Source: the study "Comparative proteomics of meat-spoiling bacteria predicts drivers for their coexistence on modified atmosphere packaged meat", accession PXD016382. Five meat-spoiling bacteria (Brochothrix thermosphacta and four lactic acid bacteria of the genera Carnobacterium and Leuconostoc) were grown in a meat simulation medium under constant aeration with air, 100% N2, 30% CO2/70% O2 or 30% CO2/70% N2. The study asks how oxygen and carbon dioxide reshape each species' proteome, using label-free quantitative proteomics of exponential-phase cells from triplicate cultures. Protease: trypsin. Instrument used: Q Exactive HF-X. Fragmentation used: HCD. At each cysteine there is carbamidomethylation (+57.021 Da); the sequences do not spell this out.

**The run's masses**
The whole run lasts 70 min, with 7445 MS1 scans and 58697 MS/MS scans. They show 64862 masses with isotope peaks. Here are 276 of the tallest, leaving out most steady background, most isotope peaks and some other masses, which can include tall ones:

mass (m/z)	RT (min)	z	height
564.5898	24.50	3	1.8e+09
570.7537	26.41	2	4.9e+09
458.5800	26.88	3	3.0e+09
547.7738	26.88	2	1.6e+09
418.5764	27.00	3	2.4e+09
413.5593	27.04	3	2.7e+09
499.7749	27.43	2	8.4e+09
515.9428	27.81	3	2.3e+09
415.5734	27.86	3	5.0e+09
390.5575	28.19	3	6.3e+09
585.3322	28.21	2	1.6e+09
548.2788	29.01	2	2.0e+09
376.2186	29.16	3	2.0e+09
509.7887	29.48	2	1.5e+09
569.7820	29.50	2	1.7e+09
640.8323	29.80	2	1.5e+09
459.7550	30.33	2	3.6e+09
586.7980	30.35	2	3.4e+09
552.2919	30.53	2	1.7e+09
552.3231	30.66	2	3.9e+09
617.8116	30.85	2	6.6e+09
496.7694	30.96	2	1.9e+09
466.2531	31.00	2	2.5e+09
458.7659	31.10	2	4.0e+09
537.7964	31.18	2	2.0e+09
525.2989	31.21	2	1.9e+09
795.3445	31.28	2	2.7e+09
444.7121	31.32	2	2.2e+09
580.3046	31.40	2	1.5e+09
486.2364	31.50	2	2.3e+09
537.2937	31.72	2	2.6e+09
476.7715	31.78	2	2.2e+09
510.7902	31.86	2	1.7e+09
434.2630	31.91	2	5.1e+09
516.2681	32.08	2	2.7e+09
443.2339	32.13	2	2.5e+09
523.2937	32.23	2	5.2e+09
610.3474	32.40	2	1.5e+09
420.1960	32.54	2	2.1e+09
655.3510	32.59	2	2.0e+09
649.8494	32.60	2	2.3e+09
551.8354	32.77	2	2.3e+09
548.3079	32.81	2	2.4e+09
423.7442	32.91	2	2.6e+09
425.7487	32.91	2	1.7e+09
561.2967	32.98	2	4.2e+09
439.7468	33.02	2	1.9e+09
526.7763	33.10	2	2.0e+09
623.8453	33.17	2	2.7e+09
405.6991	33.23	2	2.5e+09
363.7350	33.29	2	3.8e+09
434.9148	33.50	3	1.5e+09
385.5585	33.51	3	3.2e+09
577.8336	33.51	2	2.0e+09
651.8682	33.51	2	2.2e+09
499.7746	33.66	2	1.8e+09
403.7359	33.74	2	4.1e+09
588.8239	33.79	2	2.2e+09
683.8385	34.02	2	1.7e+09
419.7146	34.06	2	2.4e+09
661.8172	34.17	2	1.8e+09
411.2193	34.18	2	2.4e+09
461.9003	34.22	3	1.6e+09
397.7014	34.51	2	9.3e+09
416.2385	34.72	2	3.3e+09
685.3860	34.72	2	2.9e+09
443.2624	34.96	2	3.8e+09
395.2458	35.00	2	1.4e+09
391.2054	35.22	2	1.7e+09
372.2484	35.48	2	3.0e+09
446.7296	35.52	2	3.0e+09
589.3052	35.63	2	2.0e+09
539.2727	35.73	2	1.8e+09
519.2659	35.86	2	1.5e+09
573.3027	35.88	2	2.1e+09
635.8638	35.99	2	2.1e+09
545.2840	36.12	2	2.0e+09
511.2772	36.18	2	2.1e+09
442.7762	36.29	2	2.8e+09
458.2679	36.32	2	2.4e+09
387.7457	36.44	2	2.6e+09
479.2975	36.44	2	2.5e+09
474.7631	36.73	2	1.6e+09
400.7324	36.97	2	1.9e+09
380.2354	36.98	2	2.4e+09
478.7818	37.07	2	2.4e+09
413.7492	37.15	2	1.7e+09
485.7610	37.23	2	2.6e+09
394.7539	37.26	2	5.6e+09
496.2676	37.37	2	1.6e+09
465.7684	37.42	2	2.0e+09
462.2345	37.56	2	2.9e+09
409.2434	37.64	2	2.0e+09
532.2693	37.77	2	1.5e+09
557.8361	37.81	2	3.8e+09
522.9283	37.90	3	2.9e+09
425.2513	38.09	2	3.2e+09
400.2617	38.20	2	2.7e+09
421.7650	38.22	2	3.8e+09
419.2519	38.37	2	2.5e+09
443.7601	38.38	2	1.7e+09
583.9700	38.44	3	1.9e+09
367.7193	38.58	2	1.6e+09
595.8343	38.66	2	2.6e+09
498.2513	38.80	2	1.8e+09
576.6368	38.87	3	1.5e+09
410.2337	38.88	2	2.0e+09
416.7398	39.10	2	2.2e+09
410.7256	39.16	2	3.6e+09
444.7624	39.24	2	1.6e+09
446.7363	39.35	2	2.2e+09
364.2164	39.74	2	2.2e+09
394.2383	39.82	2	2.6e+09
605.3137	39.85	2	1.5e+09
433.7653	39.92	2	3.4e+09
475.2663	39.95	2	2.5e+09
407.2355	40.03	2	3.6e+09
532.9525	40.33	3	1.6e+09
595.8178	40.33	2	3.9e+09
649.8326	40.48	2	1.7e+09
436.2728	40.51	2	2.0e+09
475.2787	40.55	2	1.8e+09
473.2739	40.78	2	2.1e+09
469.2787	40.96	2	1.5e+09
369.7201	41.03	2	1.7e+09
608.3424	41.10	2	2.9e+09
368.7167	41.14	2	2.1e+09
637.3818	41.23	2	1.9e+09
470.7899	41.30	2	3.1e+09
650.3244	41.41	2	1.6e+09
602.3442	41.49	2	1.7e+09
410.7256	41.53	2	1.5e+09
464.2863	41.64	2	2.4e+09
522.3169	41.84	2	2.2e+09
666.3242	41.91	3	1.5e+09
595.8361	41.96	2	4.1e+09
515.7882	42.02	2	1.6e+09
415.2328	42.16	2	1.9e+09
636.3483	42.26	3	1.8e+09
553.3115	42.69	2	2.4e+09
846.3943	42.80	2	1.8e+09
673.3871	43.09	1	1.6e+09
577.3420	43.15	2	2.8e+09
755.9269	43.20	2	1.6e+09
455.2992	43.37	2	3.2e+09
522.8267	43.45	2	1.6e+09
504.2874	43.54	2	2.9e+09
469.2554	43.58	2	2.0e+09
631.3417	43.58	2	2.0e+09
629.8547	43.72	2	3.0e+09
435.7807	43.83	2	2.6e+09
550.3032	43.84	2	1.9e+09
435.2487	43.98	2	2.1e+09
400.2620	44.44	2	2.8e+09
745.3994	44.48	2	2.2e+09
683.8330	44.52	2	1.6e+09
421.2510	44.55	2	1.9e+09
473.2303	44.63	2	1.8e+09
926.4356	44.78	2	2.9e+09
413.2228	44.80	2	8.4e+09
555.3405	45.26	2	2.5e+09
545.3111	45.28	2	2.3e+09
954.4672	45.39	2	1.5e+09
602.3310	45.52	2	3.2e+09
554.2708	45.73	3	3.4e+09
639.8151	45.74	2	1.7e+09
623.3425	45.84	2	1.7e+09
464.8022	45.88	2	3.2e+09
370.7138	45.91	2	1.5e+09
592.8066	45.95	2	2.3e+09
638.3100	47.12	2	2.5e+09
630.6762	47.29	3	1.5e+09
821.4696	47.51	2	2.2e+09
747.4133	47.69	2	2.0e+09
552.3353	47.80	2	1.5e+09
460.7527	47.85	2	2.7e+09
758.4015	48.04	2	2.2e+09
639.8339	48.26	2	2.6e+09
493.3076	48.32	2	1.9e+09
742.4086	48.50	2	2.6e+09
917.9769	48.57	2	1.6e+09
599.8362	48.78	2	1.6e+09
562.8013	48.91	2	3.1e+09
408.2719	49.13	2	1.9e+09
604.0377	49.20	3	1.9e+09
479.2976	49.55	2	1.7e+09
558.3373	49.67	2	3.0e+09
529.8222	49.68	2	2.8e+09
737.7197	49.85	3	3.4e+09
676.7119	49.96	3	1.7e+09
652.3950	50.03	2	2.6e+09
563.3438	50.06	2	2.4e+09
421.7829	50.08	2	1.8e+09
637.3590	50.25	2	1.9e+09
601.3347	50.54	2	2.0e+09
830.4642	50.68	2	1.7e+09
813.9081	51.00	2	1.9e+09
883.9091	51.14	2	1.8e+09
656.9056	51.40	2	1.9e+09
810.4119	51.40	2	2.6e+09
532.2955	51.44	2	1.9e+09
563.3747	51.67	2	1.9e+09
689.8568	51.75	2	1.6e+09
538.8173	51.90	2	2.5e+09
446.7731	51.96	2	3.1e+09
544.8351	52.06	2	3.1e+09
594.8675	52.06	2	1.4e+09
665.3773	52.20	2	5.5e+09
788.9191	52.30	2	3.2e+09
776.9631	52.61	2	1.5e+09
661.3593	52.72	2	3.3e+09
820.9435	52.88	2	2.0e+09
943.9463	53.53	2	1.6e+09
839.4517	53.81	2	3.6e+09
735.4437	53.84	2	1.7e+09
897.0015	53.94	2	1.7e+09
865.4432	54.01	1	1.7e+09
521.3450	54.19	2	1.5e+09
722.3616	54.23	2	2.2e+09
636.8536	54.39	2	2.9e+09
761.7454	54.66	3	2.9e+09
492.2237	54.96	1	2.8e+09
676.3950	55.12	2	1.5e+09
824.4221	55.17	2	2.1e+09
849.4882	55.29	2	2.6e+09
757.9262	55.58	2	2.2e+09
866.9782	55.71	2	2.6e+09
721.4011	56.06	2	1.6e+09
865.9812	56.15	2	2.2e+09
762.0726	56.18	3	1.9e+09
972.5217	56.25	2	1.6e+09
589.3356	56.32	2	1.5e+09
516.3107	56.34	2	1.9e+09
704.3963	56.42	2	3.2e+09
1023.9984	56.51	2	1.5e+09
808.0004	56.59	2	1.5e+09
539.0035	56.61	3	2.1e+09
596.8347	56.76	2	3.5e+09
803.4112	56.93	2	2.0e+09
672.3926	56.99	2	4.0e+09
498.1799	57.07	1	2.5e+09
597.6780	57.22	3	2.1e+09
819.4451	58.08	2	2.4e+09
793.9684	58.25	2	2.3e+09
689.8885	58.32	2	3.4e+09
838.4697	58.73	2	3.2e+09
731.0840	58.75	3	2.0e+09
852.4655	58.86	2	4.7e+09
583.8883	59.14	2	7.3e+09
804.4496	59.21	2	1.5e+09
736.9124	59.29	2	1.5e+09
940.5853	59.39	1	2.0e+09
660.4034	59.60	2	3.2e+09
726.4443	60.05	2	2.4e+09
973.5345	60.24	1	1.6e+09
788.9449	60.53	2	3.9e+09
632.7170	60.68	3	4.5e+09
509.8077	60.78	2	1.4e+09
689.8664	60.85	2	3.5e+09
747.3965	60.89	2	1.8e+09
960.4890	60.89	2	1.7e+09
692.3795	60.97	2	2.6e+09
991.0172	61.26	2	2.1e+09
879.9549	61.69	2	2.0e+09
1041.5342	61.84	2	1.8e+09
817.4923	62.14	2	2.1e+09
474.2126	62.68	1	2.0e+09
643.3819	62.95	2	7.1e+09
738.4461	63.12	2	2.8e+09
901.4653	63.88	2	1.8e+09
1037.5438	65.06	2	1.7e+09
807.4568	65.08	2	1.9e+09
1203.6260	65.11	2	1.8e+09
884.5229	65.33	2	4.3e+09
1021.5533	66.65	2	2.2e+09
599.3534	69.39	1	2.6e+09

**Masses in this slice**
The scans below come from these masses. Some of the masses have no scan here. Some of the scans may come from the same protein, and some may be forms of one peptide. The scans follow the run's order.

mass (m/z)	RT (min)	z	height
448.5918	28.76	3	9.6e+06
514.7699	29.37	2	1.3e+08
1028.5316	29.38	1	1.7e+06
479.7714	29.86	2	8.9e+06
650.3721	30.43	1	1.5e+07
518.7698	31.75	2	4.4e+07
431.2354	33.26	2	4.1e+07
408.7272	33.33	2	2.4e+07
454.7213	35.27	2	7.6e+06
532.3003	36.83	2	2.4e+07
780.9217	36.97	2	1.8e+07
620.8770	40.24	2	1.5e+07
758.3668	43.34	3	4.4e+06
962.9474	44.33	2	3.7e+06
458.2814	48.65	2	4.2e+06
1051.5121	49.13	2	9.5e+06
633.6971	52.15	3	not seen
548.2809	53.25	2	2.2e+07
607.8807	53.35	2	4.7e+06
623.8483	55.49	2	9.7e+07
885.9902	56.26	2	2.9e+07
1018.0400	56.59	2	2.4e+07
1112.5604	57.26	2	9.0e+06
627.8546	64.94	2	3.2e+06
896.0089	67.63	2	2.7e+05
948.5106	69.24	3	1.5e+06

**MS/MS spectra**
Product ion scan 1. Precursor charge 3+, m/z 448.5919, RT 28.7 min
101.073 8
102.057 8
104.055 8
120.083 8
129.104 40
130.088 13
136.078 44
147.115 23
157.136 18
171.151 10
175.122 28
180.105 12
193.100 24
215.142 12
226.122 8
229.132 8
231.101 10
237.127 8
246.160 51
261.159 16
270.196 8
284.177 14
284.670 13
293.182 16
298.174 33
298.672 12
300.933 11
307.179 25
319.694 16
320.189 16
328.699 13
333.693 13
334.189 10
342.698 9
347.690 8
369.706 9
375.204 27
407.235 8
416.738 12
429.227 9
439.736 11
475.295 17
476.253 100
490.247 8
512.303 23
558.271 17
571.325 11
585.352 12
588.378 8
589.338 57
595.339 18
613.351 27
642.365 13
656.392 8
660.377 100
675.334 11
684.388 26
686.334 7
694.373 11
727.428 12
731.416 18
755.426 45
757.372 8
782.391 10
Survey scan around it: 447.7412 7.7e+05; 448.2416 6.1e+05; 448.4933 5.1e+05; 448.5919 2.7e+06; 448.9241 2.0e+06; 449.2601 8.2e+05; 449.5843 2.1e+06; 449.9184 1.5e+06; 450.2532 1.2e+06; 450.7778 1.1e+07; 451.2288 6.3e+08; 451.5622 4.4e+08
Peptide: LRQNTAALTEAR (high)
Annotated peaks: 101.073 -> immonium Q; 102.057 -> immonium E; 175.122 -> y1; 215.142 -> int(LT); 229.132 -> y2-NH3; 231.101 -> int(TE); 246.160 -> y2; 270.196 -> b2; 298.174 -> b5-H2O^2+; 307.179 -> b5^2+; 333.693 -> b6-H2O^2+; 334.189 -> b6-NH3^2+; 342.698 -> b6^2+; 369.706 -> b7-NH3^2+; 375.204 -> y3; 416.738 -> y8^2+; 476.253 -> y4; 512.303 -> b4; 571.325 -> y5-H2O; 585.352 -> a5; 589.338 -> y5; 595.339 -> b5-H2O; 613.351 -> b5; 642.365 -> y6-H2O; 656.392 -> a6; 660.377 -> y6; 684.388 -> b6; 727.428 -> a7; 731.416 -> y7; 755.426 -> b7

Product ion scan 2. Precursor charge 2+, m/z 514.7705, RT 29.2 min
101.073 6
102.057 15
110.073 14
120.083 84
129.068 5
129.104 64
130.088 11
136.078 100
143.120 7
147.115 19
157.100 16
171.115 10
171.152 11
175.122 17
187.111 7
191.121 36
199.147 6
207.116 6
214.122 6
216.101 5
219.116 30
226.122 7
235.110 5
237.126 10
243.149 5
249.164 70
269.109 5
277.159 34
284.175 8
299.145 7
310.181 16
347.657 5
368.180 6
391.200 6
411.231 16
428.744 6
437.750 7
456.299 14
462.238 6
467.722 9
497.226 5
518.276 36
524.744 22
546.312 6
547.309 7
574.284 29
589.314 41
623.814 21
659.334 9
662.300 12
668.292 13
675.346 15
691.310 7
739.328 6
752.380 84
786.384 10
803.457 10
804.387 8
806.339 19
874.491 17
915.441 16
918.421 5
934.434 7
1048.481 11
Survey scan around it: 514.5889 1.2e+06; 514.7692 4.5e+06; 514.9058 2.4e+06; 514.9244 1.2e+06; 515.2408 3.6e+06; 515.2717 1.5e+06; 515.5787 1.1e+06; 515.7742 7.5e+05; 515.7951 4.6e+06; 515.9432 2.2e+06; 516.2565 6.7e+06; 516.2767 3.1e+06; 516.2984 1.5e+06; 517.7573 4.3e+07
Peptide: IYYAGSAQR (high)
Annotated peaks: 101.073 -> immonium Q; 136.078 -> immonium Y; 175.122 -> y1; 216.101 -> int(AGS); 249.164 -> a2; 277.159 -> b2; 368.180 -> y7-NH3^2+; 518.276 -> y5; 589.314 -> y6; 752.380 -> y7; 915.441 -> y8
Likely interfering peptide: VMHENGAETYTYK (3+, m/z 514.91): 147.115 -> y1; 310.181 -> y2; 411.231 -> y3; 497.226 -> b4; 668.292 -> b6; 675.346 -> y5; 739.328 -> b7; 804.387 -> y6

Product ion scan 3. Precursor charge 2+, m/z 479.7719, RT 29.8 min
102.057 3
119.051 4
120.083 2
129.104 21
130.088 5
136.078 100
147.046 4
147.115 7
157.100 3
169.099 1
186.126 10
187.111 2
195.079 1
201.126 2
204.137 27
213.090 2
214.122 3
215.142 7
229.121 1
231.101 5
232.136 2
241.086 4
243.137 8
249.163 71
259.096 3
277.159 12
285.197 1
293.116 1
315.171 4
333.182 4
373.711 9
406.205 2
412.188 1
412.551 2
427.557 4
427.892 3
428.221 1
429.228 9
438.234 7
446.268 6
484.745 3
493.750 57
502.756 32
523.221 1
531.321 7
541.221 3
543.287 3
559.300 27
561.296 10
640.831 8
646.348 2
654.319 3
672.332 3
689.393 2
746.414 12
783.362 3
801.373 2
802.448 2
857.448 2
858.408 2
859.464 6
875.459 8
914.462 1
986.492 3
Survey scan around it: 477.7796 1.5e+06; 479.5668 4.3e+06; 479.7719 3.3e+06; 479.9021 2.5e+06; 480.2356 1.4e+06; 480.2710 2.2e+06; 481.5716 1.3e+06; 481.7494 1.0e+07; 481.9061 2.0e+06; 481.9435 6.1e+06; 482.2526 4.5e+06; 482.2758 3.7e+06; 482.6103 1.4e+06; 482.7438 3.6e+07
Peptide: VGGVDPSVTK (fairly high)
Annotated peaks: 129.104 -> a2; 130.088 -> y1-NH3; 147.115 -> y1; 157.100 -> b2; 186.126 -> a3; 214.122 -> b3; 428.221 -> b5; 531.321 -> y5; 646.348 -> y6; 802.448 -> y8; 859.464 -> y9

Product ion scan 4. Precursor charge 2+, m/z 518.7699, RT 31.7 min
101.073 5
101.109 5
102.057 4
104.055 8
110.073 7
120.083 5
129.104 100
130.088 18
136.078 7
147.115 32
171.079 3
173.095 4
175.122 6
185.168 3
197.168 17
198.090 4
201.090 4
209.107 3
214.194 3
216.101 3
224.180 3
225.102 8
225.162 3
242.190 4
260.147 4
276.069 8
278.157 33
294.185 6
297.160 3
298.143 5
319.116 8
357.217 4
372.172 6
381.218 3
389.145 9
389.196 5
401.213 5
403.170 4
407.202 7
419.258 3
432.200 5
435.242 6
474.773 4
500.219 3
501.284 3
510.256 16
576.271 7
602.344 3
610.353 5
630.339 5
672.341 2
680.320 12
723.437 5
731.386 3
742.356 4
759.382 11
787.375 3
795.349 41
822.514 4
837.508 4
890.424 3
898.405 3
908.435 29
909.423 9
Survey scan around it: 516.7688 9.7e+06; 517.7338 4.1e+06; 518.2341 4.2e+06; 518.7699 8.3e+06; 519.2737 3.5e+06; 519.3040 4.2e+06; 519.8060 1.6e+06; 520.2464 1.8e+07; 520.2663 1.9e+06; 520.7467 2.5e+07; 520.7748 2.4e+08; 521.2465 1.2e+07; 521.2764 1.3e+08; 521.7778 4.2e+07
Peptide: KIDCIEMK (high)
Annotated peaks: 101.109 -> a1; 102.057 -> immonium E; 104.055 -> immonium M; 129.104 -> y1-H2O; 130.088 -> y1-NH3; 147.115 -> y1; 214.194 -> a2; 224.180 -> b2-H2O; 225.162 -> b2-NH3; 242.190 -> b2; 260.147 -> y2-H2O; 276.069 -> int(DC); 278.157 -> y2; 357.217 -> b3; 403.170 -> int(CIE); 407.202 -> y3; 500.219 -> b4-NH3; 510.256 -> precursor-NH3^2+; 602.344 -> a5; 630.339 -> b5; 680.320 -> y5; 731.386 -> a6; 742.356 -> b6-NH3; 759.382 -> b6; 795.349 -> y6; 890.424 -> b7; 908.435 -> y7

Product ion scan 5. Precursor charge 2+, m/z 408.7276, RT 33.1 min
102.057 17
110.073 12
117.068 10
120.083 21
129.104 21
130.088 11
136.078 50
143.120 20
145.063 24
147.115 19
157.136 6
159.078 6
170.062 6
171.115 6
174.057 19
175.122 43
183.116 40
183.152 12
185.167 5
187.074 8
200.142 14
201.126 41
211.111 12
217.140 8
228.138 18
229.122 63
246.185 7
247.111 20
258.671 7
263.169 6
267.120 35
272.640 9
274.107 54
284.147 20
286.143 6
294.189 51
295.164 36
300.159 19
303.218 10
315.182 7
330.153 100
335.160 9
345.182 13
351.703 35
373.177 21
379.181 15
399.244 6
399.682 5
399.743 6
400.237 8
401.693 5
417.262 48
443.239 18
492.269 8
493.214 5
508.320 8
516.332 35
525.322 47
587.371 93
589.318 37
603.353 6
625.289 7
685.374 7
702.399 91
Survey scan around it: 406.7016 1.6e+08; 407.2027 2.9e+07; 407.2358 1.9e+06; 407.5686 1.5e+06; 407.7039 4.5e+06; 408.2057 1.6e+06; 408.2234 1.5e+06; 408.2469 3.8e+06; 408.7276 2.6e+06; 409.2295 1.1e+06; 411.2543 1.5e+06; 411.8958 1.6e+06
Peptide: SGYYVVK via the M+1 peak (low) / INPIGM(+15.99)R (very low)
Annotated peaks, assuming the first: 117.068 -> a2; 130.088 -> y1-NH3; 136.078 -> immonium Y; 145.063 -> b2; 147.115 -> y1; 246.185 -> y2; 508.320 -> y4

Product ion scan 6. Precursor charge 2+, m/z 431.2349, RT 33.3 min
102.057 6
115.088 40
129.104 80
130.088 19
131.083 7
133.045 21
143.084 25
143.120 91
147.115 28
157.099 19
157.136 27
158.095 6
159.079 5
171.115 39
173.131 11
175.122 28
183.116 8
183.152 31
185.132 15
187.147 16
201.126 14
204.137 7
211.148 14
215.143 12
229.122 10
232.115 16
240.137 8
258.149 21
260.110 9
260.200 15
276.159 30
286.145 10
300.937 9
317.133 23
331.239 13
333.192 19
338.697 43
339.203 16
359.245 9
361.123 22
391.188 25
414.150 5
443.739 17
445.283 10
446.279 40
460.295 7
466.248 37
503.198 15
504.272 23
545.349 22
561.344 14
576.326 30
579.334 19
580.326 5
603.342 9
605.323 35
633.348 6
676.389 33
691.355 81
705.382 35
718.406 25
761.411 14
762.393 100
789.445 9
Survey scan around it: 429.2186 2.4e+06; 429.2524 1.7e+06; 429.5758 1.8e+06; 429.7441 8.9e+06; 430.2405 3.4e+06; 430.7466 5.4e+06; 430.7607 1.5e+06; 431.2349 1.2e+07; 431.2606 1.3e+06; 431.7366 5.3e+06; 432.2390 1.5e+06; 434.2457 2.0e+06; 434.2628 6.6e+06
Peptide: VADMNALK (high)
Annotated peaks: 129.104 -> y1-H2O; 130.088 -> y1-NH3; 143.120 -> a2; 147.115 -> y1; 171.115 -> b2; 258.149 -> a3; 260.200 -> y2; 286.145 -> b3; 317.133 -> int(MNA); 331.239 -> y3; 361.123 -> int(DMN); 445.283 -> y4; 576.326 -> y5; 691.355 -> y6; 762.393 -> y7

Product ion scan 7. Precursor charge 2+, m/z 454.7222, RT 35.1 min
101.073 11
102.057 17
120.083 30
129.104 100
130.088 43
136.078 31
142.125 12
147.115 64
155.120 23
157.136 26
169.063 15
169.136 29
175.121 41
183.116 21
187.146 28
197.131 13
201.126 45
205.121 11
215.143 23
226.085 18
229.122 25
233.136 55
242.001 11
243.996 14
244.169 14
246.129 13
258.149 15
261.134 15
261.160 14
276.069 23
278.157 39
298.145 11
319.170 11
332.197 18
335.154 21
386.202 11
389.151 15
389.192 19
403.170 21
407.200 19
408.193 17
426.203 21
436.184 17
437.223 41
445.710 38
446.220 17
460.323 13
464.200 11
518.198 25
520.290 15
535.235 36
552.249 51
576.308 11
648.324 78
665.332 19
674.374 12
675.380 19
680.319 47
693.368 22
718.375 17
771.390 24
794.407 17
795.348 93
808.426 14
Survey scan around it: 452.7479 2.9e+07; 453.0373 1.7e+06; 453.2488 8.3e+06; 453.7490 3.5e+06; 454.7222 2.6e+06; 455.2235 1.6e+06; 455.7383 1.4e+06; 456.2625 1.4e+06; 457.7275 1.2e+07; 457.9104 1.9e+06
Against scan 4, this peptide measures about 128.10 Da lighter. The peaks in common include that scan's y1, y2, y3, y5 and y6. Moved by the same mass: that scan's b3 to 229.122 (b2 here).
Peptide: IDCIEMK (high)
Annotated peaks: 102.057 -> immonium E; 129.104 -> y1-H2O; 130.088 -> y1-NH3; 147.115 -> y1; 201.126 -> a2; 229.122 -> b2; 261.134 -> y2-NH3; 278.157 -> y2; 389.151 -> b3; 389.192 -> y3-H2O; 403.170 -> int(CIE); 407.200 -> y3; 445.710 -> precursor-H2O^2+; 518.198 -> int(DCIE); 520.290 -> y4; 680.319 -> y5; 795.348 -> y6

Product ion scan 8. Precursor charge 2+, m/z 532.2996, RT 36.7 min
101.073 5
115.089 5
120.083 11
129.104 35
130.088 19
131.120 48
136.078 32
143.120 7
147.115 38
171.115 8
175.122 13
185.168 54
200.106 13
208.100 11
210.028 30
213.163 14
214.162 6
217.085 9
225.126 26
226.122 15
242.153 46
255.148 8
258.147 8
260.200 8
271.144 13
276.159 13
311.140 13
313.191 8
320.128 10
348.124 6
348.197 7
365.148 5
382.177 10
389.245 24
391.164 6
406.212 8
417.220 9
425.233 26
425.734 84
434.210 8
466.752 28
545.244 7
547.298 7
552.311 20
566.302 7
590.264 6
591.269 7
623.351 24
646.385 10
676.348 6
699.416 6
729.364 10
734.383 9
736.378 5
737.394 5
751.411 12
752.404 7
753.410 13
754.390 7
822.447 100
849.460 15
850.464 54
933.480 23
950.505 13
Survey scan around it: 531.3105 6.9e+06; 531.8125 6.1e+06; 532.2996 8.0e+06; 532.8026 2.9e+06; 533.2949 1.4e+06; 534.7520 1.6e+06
Peptide: IQAQAYLEK (high)
Annotated peaks: 101.073 -> immonium Q; 129.104 -> y1-H2O; 130.088 -> y1-NH3; 136.078 -> immonium Y; 147.115 -> y1; 225.126 -> b2-NH3; 242.153 -> b2; 258.147 -> y2-H2O; 271.144 -> int(AQA); 276.159 -> y2; 313.191 -> b3; 348.197 -> int(AYL); 389.245 -> y3; 434.210 -> int(AQAY); 466.752 -> y8-H2O^2+; 552.311 -> y4; 623.351 -> y5; 734.383 -> y6-NH3; 751.411 -> y6; 822.447 -> y7; 933.480 -> y8-NH3; 950.505 -> y8

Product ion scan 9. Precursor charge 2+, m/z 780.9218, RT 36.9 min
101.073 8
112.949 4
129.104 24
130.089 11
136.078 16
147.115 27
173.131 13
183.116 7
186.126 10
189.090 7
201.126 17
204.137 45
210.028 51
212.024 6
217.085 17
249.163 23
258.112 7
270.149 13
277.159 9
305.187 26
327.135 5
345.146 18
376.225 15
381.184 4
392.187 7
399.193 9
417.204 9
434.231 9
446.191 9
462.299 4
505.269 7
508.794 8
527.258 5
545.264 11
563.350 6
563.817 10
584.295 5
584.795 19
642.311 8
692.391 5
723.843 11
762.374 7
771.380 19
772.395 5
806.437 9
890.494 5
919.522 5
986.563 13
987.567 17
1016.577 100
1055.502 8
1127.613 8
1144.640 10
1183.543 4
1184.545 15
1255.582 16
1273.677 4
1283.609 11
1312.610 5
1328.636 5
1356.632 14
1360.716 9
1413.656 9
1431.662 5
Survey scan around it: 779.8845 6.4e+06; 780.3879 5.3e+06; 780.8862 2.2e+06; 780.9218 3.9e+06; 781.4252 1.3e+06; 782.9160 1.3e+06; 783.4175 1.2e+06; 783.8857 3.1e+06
Peptide: VTSEQPLNETTTIK (high)
Annotated peaks: 101.073 -> immonium Q; 129.104 -> y1-H2O; 130.089 -> y1-NH3; 147.115 -> y1; 173.131 -> a2; 183.116 -> b2-H2O; 201.126 -> b2; 270.149 -> b3-H2O; 327.135 -> int(SEQ-H2O); 345.146 -> int(SEQ); 399.193 -> b4-H2O; 417.204 -> b4; 462.299 -> y4; 508.794 -> y9^2+; 527.258 -> b5-H2O; 545.264 -> b5; 563.350 -> y5; 563.817 -> y10-H2O^2+; 692.391 -> y6; 806.437 -> y7; 919.522 -> y8; 1016.577 -> y9; 1127.613 -> y10-NH3; 1144.640 -> y10; 1273.677 -> y11; 1360.716 -> y12

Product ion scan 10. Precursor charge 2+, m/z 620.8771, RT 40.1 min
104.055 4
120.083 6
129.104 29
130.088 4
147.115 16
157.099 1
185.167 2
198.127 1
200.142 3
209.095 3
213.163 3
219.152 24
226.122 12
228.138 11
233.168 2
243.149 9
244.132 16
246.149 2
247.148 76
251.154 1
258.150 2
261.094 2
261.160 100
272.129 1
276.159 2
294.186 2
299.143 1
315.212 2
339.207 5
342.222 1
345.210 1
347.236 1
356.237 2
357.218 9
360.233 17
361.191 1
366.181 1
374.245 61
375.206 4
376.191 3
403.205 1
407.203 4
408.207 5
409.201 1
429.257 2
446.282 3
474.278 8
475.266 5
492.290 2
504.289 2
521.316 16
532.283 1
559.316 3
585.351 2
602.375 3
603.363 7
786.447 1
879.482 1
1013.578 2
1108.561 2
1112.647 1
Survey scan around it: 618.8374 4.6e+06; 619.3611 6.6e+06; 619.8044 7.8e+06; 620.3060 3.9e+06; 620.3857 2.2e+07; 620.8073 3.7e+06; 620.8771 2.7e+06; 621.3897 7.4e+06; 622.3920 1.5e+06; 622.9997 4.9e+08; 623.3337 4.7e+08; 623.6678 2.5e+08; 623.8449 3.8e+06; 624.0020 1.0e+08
Peptide: KVNIQVPDSIK (fairly high)
Annotated peaks: 129.104 -> y1-H2O; 130.088 -> y1-NH3; 147.115 -> y1; 342.222 -> b3; 347.236 -> y3; 559.316 -> y5; 786.447 -> y7; 1013.578 -> y9; 1112.647 -> y10

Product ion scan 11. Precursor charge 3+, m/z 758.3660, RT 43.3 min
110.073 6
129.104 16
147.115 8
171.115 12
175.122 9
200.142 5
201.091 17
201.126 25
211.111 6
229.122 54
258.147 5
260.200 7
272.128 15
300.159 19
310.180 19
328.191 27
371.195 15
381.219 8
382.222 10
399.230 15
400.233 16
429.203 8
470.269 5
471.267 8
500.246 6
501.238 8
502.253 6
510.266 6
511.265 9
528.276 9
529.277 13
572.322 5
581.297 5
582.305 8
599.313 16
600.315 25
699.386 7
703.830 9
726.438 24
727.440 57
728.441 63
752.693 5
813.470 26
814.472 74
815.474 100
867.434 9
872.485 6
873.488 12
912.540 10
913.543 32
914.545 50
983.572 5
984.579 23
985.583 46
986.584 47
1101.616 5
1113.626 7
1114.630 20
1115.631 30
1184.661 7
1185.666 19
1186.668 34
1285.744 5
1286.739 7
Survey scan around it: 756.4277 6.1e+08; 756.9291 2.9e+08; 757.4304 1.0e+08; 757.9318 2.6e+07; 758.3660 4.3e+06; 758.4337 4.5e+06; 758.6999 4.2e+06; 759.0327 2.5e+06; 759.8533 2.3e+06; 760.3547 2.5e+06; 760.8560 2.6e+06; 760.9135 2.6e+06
Peptide: none found

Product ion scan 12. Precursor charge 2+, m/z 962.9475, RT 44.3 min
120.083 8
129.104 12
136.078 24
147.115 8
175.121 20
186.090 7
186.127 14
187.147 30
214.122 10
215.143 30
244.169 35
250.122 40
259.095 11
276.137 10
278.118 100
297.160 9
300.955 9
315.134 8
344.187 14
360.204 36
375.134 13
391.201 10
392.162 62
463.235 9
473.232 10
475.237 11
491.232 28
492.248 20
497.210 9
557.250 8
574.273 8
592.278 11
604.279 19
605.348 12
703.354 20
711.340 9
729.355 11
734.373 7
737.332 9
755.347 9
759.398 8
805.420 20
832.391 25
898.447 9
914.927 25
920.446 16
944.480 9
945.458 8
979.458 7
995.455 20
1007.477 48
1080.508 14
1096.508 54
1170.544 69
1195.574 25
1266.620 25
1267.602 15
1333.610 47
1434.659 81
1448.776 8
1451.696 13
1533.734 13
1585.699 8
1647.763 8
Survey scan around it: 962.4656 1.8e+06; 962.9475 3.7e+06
Peptide: NYNVTYYSDAEITSER (high)
Annotated peaks: 136.078 -> immonium Y; 175.121 -> y1; 186.127 -> int(NV-CO); 187.147 -> int(IT-CO); 214.122 -> int(NV); 215.143 -> int(IT); 250.122 -> a2; 278.118 -> b2; 344.187 -> int(EIT); 375.134 -> b3-NH3; 391.201 -> y3; 392.162 -> b3; 463.235 -> a4; 491.232 -> b4; 492.248 -> y4; 574.273 -> b5-H2O; 592.278 -> b5; 734.373 -> y6; 737.332 -> b6-H2O; 755.347 -> b6; 805.420 -> y7; 920.446 -> y8; 1007.477 -> y9; 1170.544 -> y10; 1333.610 -> y11; 1434.659 -> y12; 1533.734 -> y13; 1647.763 -> y14

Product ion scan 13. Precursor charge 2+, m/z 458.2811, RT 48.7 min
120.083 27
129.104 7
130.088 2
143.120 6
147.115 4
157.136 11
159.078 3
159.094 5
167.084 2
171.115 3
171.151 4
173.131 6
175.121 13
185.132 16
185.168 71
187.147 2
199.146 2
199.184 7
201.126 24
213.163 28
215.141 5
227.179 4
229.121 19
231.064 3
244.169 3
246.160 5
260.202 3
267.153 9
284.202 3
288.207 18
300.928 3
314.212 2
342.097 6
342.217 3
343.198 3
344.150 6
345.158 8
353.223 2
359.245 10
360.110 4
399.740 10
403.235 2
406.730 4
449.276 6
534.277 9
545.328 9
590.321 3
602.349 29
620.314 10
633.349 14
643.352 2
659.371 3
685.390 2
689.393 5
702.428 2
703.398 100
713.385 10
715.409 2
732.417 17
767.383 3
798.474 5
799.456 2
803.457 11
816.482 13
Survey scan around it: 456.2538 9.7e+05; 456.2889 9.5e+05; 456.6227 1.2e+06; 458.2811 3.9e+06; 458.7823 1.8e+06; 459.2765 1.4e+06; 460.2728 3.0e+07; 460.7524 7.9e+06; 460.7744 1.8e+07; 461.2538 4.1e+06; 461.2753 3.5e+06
Peptide: VLTGWLAR (high)
Annotated peaks: 159.078 -> int(TG); 159.094 -> immonium W; 175.121 -> y1; 185.168 -> a2; 187.147 -> int(LT-CO); 213.163 -> b2; 215.141 -> int(LT); 246.160 -> y2; 314.212 -> b3; 342.217 -> y3-NH3; 343.198 -> y6-H2O^2+; 345.158 -> int(TGW); 353.223 -> b4-H2O; 359.245 -> y3; 399.740 -> y7-H2O^2+; 449.276 -> precursor-H2O^2+; 545.328 -> y4; 602.349 -> y5; 685.390 -> y6-H2O; 703.398 -> y6; 798.474 -> y7-H2O; 799.456 -> y7-NH3; 816.482 -> y7
Likely interfering peptide: IAVVMDLR (2+, m/z 458.77): 185.132 -> b2; 284.202 -> b3; 288.207 -> y2; 403.235 -> y3; 534.277 -> y4; 633.349 -> y5; 732.417 -> y6; 803.457 -> y7

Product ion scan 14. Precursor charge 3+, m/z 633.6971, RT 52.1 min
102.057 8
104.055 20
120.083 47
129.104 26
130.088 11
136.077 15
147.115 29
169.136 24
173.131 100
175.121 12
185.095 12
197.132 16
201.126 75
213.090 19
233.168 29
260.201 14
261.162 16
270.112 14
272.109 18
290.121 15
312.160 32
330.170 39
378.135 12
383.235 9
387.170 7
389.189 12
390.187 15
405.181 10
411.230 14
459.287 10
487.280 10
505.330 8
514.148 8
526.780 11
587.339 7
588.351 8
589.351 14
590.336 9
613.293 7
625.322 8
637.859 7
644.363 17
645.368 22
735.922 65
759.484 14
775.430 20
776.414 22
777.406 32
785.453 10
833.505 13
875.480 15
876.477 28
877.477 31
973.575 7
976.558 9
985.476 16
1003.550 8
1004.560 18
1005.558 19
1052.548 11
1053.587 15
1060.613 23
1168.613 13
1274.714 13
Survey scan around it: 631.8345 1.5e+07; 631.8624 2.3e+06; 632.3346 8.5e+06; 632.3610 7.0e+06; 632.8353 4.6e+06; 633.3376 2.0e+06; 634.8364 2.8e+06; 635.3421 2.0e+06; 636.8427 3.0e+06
Peptide: SLEVPVDVSDVSGNIIKK (fairly high)
Annotated peaks: 102.057 -> immonium E; 129.104 -> y1-H2O; 130.088 -> y1-NH3; 147.115 -> y1; 173.131 -> a2; 201.126 -> b2; 312.160 -> b3-H2O; 330.170 -> b3; 411.230 -> b4-H2O; 613.293 -> int(PVDVSD); 637.859 -> y12^2+; 735.922 -> y14^2+; 759.484 -> y7; 785.453 -> y15^2+; 973.575 -> y9; 1060.613 -> y10; 1274.714 -> y12

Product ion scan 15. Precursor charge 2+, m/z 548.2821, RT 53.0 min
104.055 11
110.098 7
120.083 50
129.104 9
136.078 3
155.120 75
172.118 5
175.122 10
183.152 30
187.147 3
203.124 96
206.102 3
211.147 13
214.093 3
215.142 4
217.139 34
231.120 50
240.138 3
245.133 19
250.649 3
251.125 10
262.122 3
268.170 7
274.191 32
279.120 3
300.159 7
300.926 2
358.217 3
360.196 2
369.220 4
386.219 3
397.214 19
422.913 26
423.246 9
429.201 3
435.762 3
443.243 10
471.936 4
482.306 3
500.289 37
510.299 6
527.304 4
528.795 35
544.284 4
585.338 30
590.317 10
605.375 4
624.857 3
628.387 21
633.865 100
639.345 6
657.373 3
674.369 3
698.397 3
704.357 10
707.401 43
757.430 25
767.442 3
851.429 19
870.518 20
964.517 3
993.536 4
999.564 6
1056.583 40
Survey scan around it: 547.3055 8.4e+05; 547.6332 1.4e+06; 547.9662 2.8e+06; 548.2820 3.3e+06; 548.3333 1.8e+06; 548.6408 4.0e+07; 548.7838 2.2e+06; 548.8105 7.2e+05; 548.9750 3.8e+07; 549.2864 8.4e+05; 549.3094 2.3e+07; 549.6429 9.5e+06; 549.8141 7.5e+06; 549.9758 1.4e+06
Peptide: MLFNFGPNR (high)
Annotated peaks: 104.055 -> immonium M; 120.083 -> immonium F; 175.122 -> y1; 217.139 -> a2; 245.133 -> b2; 386.219 -> y3; 443.243 -> y4; 590.317 -> y5; 704.357 -> y6; 851.429 -> y7; 964.517 -> y8
Likely interfering peptide: VMFPLGEIEKPEVR (3+, m/z 548.64): 231.120 -> b2; 274.191 -> y2; 500.289 -> y4; 628.387 -> y5; 757.430 -> y6; 870.518 -> y7; 999.564 -> y8; 1056.583 -> y9

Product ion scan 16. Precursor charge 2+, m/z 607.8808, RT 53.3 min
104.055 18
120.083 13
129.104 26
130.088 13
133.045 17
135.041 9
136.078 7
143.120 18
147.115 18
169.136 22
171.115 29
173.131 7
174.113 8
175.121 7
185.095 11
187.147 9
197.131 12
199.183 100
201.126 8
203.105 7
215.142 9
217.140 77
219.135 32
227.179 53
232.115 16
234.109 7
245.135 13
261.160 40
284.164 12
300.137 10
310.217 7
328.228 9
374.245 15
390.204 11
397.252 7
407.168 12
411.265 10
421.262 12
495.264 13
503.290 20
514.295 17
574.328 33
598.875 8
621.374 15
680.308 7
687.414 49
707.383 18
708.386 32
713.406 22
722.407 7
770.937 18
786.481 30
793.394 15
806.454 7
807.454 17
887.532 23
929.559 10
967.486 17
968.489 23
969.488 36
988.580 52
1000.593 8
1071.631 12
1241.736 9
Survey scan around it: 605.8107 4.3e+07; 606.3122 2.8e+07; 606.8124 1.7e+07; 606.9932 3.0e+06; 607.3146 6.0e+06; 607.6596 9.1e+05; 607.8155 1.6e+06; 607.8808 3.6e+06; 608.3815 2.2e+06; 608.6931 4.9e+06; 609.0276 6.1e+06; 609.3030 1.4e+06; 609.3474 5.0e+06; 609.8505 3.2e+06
Peptide: LLTTVIAEINK (high)
Annotated peaks: 129.104 -> y1-H2O; 130.088 -> y1-NH3; 147.115 -> y1; 199.183 -> a2; 227.179 -> b2; 261.160 -> y2; 310.217 -> b3-H2O; 328.228 -> b3; 374.245 -> y3; 411.265 -> b4-H2O; 503.290 -> y4; 574.328 -> y5; 598.875 -> precursor-H2O^2+; 687.414 -> y6; 786.481 -> y7; 887.532 -> y8; 988.580 -> y9

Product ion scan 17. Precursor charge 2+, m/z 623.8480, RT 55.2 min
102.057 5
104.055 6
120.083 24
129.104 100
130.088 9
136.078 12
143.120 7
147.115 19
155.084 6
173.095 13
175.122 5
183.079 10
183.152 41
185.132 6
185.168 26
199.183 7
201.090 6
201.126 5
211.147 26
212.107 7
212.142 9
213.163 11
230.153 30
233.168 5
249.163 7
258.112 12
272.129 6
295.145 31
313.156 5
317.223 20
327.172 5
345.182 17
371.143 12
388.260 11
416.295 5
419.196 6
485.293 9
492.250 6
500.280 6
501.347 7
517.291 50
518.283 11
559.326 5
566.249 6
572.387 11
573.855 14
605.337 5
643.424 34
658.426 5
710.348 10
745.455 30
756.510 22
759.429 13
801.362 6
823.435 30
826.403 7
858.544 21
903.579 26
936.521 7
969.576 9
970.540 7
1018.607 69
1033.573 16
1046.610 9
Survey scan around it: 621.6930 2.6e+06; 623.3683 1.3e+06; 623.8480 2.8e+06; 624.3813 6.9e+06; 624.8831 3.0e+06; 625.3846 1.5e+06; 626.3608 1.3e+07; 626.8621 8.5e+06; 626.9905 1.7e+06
Peptide: EAGMLSELVAVK (high)
Annotated peaks: 102.057 -> a1; 104.055 -> immonium M; 129.104 -> y1-H2O; 130.088 -> y1-NH3; 147.115 -> y1; 173.095 -> a2; 183.079 -> b2-H2O; 201.090 -> b2; 258.112 -> b3; 317.223 -> y3; 371.143 -> b4-H2O; 416.295 -> y4; 559.326 -> y11^2+; 658.426 -> y6; 745.455 -> y7; 858.544 -> y8; 1046.610 -> y10
Likely interfering peptide: TKDFIAALAGLK (2+, m/z 624.38): 230.153 -> b2; 345.182 -> b3; 388.260 -> y4; 492.250 -> b4; 501.347 -> y5; 572.387 -> y6; 605.337 -> b5; 643.424 -> y7; 756.510 -> y8; 903.579 -> y9; 1018.607 -> y10

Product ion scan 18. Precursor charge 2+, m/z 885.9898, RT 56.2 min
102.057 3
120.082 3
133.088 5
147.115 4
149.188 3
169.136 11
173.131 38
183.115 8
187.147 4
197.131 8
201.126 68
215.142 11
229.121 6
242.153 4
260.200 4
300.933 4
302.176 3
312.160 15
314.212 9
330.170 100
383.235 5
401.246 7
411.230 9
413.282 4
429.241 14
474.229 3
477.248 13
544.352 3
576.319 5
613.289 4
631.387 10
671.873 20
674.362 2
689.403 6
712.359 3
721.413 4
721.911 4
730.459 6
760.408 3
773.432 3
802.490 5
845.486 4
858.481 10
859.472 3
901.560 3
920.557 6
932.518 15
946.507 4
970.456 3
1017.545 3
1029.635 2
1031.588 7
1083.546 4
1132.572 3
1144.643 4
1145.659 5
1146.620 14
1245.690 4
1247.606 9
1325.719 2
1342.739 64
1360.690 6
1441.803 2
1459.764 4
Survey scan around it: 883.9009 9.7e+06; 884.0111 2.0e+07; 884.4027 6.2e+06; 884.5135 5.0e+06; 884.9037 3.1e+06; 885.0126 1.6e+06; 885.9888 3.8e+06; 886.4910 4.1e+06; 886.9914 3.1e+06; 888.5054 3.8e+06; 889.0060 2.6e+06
Against scan 14, the neutral mass is about 128.10 Da lighter. Shared peaks include that scan's b2, b3 and y1. Shifted by that mass, divided by the ion's charge: scan 14's y7 to 631.387 (y6 here), y9 to 845.486 (y8 here), y10 to 932.518 (y9 here), y12 to 1146.620 (y11 here), y14^2+ to 671.873 (y13^2+ here).
Peptide: SLEVPVDVSDVSGNIIK (high)
Annotated peaks: 102.057 -> immonium E; 147.115 -> y1; 169.136 -> int(VP-CO); 173.131 -> a2; 183.115 -> b2-H2O; 197.131 -> int(VP); 201.126 -> b2; 229.121 -> int(EV); 260.200 -> y2; 302.176 -> a3; 312.160 -> b3-H2O; 330.170 -> b3; 401.246 -> a4; 411.230 -> b4-H2O; 429.241 -> b4; 544.352 -> y5; 613.289 -> int(PVDVSD); 631.387 -> y6; 671.873 -> y13^2+; 721.413 -> y14^2+; 721.911 -> y14^2+ M+1; 730.459 -> y7; 845.486 -> y8; 932.518 -> y9; 1031.588 -> y10; 1146.620 -> y11; 1245.690 -> y12; 1325.719 -> y13-NH3; 1342.739 -> y13; 1441.803 -> y14
Likely interfering peptide: TLVVIDDASVNAEISAR (2+, m/z 886.98): 215.142 -> b2; 314.212 -> b3; 413.282 -> b4; 760.408 -> y7; 859.472 -> y8; 946.507 -> y9; 1017.545 -> y10; 1132.572 -> y11; 1247.606 -> y12; 1360.690 -> y13; 1459.764 -> y14

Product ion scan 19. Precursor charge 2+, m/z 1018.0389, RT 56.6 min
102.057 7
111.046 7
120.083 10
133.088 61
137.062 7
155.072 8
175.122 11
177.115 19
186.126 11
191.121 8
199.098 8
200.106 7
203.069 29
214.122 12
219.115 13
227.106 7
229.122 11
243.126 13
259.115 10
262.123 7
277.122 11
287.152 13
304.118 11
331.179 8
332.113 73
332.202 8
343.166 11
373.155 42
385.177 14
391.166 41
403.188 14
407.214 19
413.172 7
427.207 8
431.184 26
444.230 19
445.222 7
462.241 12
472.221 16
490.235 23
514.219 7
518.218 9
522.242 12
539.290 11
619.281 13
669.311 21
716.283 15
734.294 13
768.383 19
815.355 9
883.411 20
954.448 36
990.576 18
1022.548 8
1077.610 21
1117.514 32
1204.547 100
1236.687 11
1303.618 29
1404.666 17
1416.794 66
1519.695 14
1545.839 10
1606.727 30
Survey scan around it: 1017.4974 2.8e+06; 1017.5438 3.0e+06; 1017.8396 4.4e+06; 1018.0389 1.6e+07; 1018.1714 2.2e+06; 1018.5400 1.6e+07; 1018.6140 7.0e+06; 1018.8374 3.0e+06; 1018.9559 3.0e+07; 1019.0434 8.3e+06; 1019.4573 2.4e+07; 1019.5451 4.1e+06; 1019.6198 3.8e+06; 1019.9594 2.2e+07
Peptide: EFNVEPEISPQLIATGYK (fairly high)
Annotated peaks: 102.057 -> a1; 120.083 -> immonium F; 259.115 -> b2-H2O; 277.122 -> b2; 343.166 -> int(NVE); 373.155 -> b3-H2O; 391.166 -> b3; 462.241 -> a4; 472.221 -> b4-H2O; 490.235 -> b4; 539.290 -> y5; 619.281 -> b5; 990.576 -> y9; 1077.610 -> y10; 1416.794 -> y13; 1545.839 -> y14
Likely interfering peptide: SDEVSDTVSYADVFDTMR (2+, m/z 1018.95): 175.122 -> y1; 203.069 -> b2; 332.113 -> b3; 407.214 -> y3; 431.184 -> b4; 518.218 -> b5; 522.242 -> y4; 669.311 -> y5; 734.294 -> b7; 768.383 -> y6; 883.411 -> y7; 954.448 -> y8; 1117.514 -> y9; 1204.547 -> y10; 1303.618 -> y11; 1404.666 -> y12; 1519.695 -> y13; 1606.727 -> y14

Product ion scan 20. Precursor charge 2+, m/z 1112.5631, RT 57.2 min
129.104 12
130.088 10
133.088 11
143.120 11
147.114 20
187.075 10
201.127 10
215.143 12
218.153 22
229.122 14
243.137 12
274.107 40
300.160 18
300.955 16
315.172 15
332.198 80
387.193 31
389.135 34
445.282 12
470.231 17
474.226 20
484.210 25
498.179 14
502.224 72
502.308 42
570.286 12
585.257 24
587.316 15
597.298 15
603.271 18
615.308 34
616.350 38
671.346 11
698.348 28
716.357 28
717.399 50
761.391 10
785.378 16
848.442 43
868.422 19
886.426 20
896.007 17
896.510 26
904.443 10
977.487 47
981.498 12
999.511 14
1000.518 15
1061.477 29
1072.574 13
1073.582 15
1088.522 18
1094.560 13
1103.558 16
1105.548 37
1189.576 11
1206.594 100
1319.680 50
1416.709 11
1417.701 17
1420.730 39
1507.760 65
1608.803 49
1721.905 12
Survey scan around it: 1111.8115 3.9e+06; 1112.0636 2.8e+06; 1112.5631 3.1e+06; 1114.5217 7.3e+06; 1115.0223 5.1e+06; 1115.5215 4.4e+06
Peptide: LDSGELTSTLTQEMTNGINAK via the M+1 peak (high)
Annotated peaks: 129.104 -> y1-H2O; 130.088 -> y1-NH3; 147.114 -> y1; 187.075 -> int(GE); 201.127 -> a2; 215.143 -> int(LT); 218.153 -> y2; 229.122 -> b2; 243.137 -> int(EL); 274.107 -> int(SGE); 300.160 -> int(GEL); 315.172 -> y3-NH3; 332.198 -> y3; 387.193 -> int(SGEL); 389.135 -> int(DSGE); 445.282 -> y4; 474.226 -> a5; 484.210 -> b5-H2O; 502.224 -> b5; 502.308 -> y5; 587.316 -> a6; 597.298 -> b6-H2O; 615.308 -> b6; 616.350 -> y6; 698.348 -> b7-H2O; 716.357 -> b7; 717.399 -> y7; 785.378 -> b8-H2O; 848.442 -> y8; 886.426 -> b9-H2O; 904.443 -> b9; 977.487 -> y9; 999.511 -> b10-H2O; 1000.518 -> b10-H2O M+1; 1088.522 -> y10-NH3; 1105.548 -> y10; 1189.576 -> y11-NH3; 1206.594 -> y11; 1319.680 -> y12; 1420.730 -> y13; 1507.760 -> y14; 1608.803 -> y15; 1721.905 -> y16

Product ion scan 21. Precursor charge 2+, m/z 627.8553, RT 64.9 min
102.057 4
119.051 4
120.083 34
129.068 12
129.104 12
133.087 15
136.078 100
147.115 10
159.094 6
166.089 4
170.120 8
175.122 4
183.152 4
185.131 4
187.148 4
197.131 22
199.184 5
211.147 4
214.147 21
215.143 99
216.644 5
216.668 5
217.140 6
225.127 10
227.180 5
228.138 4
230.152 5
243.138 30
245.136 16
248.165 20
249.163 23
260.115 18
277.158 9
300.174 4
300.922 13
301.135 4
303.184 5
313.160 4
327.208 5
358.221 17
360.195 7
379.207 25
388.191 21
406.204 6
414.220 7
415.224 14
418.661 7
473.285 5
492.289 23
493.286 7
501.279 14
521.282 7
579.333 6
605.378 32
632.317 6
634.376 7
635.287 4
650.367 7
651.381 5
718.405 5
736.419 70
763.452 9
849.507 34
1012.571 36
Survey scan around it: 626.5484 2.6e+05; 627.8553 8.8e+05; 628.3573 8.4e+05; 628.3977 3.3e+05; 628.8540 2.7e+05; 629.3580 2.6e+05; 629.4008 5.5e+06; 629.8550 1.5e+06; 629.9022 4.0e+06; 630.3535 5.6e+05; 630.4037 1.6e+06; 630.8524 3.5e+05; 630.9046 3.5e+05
Peptide: EIYLMLLMTK (high)
Annotated peaks: 102.057 -> a1; 129.104 -> y1-H2O; 136.078 -> immonium Y; 147.115 -> y1; 199.184 -> int(LL-CO); 215.143 -> a2; 217.140 -> int(LM-CO); 225.127 -> b2-H2O; 227.180 -> int(LL); 230.152 -> y2-H2O; 243.138 -> b2; 245.136 -> int(LM); 248.165 -> y2; 249.163 -> int(IY-CO); 277.158 -> int(IY); 358.221 -> int(LML); 379.207 -> y3; 388.191 -> b3-H2O; 406.204 -> b3; 492.289 -> y4; 501.279 -> b4-H2O; 605.378 -> y5; 632.317 -> b5-H2O; 718.405 -> y6-H2O; 736.419 -> y6; 849.507 -> y7; 1012.571 -> y8

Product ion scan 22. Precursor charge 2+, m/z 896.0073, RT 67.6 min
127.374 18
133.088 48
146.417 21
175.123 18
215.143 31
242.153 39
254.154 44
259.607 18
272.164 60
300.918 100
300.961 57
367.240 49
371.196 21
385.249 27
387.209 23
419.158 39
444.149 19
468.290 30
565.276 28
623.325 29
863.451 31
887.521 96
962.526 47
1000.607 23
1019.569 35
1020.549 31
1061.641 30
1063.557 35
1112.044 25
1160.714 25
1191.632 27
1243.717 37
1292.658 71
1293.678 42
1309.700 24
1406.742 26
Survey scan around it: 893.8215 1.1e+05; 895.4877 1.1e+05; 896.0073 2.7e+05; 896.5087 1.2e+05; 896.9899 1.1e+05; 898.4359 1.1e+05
Peptide: GITILTQTVNALFNER via the M+1 peak (fairly high)
Annotated peaks: 175.123 -> y1; 254.154 -> b3-H2O; 272.164 -> b3; 367.240 -> b4-H2O; 385.249 -> b4; 565.276 -> y4; 863.451 -> y7; 962.526 -> y8; 1063.557 -> y9; 1191.632 -> y10; 1292.658 -> y11

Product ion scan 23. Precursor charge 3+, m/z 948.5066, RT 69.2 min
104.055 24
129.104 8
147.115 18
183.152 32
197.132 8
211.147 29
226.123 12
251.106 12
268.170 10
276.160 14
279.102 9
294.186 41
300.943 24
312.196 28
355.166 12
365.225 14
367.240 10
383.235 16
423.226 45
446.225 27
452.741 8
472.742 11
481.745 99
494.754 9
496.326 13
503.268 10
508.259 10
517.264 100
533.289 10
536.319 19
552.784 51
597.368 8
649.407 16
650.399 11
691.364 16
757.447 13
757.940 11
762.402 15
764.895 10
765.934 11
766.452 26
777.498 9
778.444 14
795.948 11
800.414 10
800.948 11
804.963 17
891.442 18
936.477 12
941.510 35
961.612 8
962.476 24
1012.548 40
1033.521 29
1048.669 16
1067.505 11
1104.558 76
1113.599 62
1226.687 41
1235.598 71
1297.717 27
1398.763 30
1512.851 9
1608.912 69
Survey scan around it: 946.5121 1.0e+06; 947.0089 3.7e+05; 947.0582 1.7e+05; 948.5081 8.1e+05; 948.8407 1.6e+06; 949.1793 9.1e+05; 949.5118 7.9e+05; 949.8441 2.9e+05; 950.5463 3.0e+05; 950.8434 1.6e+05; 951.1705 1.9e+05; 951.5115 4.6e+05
Peptide: APHNISAAEAAAMPLTALTAYELLFEK (high)
Annotated peaks: 104.055 -> immonium M; 129.104 -> y1-H2O; 147.115 -> y1; 183.152 -> int(PL-CO); 211.147 -> int(PL); 276.160 -> y2; 294.186 -> int(PLT-H2O); 312.196 -> int(PLT); 383.235 -> int(PLTA); 423.226 -> y3; 446.225 -> b9^2+; 472.742 -> b10-H2O^2+; 481.745 -> b10^2+; 508.259 -> b11-H2O^2+; 517.264 -> b11^2+; 533.289 -> b5; 536.319 -> y4; 552.784 -> b12^2+; 597.368 -> int(PLTALT); 649.407 -> y5; 691.364 -> b7; 762.402 -> b8; 764.895 -> b16-H2O^2+; 778.444 -> y6; 795.948 -> y14-H2O^2+; 800.414 -> b17-H2O^2+; 804.963 -> y14^2+; 891.442 -> b9; 941.510 -> y7; 962.476 -> b10; 1012.548 -> y8; 1033.521 -> b11; 1104.558 -> b12; 1113.599 -> y9; 1226.687 -> y10; 1235.598 -> b13; 1297.717 -> y11; 1398.763 -> y12; 1608.912 -> y14

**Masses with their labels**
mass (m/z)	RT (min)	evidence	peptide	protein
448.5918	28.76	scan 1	LRQNTAALTEAR	Zinc-type alcohol dehydrogenase-like protein (A0A1D2K872)
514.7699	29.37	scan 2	IYYAGSAQR	Zinc-type alcohol dehydrogenase-like protein (A0A1D2K872)
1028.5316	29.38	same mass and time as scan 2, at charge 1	IYYAGSAQR	Zinc-type alcohol dehydrogenase-like protein (A0A1D2K872)
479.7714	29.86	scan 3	VGGVDPSVTK	ilvD
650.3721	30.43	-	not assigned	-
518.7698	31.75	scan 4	KIDCIEMK	Anti-sigma B factor RsbW (A0A1D2JZT6)
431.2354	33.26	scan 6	VADMNALK	Cof-type HAD-IIB family hydrolase (A0A1D2KMY5)
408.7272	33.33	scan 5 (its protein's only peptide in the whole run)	SGYYVVK via the M+1 peak (only a guess)	GntR family transcriptional regulator (A0A291C0X6), if the peptide is right (rests on one peptide)
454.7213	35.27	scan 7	IDCIEMK	Anti-sigma B factor RsbW (A0A1D2JZT6)
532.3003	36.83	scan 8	IQAQAYLEK	GNAT family N-acetyltransferase (A0A1D2LNK5)
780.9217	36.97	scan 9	VTSEQPLNETTTIK	CdaA regulatory protein CdaR (A0A1D2L2N7)
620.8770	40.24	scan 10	KVNIQVPDSIK	CdaA regulatory protein CdaR (A0A1D2L2N7)
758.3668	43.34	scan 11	not assigned	-
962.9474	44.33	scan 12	NYNVTYYSDAEITSER	Cof-type HAD-IIB family hydrolase (A0A1D2KMY5)
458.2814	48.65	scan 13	VLTGWLAR	ilvD
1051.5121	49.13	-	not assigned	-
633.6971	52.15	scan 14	SLEVPVDVSDVSGNIIKK	CdaA regulatory protein CdaR (A0A1D2L2N7)
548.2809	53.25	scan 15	MLFNFGPNR	DUF3899 domain-containing protein (A0A1D2KE01)
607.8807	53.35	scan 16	LLTTVIAEINK	GNAT family N-acetyltransferase (A0A1D2LNK5)
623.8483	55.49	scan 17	EAGMLSELVAVK	DUF3899 domain-containing protein (A0A1D2KE01)
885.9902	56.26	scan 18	SLEVPVDVSDVSGNIIK	CdaA regulatory protein CdaR (A0A1D2L2N7)
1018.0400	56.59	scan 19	EFNVEPEISPQLIATGYK	CdaA regulatory protein CdaR (A0A1D2L2N7)
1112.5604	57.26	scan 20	LDSGELTSTLTQEMTNGINAK via the M+1 peak	Zinc-type alcohol dehydrogenase-like protein (A0A1D2K872)
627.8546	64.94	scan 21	EIYLMLLMTK	Cof-type HAD-IIB family hydrolase (A0A1D2KMY5)
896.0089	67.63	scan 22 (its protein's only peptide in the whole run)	GITILTQTVNALFNER via the M+1 peak	GntR family transcriptional regulator (A0A291C0X6) (rests on one peptide)
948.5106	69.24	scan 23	APHNISAAEAAAMPLTALTAYELLFEK	Zinc-type alcohol dehydrogenase-like protein (A0A1D2K872)

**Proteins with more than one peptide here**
- Scans 1, 2, 20 and 23: 4 peptides of Zinc-type alcohol dehydrogenase-like protein (CNY62_09460, A0A1D2K872). These scans cover residues 55-66, 92-100, 118-144 and 299-319 of its 347 residues.
- Scans 3 and 13: 2 peptides of Dihydroxy-acid dehydratase (ilvD, A0A1D2L842). These scans cover residues 393-402 and 534-541 of its 562 residues.
- Scans 4 and 7: 2 peptides of Anti-sigma B factor RsbW (CNY62_09385, A0A1D2JZT6). These scans cover residues 5-12 of its 148 residues.
- Scans 6, 12 and 21: 3 peptides of Cof-type HAD-IIB family hydrolase (BTBSAS_40132, A0A1D2KMY5). These scans cover residues 85-92, 99-114 and 143-152 of its 257 residues.
- Scans 8 and 16: 2 peptides of GNAT family N-acetyltransferase (CNY62_05155, A0A1D2LNK5). These scans cover residues 91-101 and 110-118 of its 144 residues.
- Scans 9, 10, 14, 18 and 19: 5 peptides of CdaA regulatory protein CdaR (CNY62_03630, A0A1D2L2N7). These scans cover residues 140-157, 187-200 and 276-303 of its 377 residues.
- Scans 15 and 17: 2 peptides of DUF3899 domain-containing protein (BTBSAS_40121, A0A1D2KE01). These scans cover residues 66-74 and 82-93 of its 116 residues.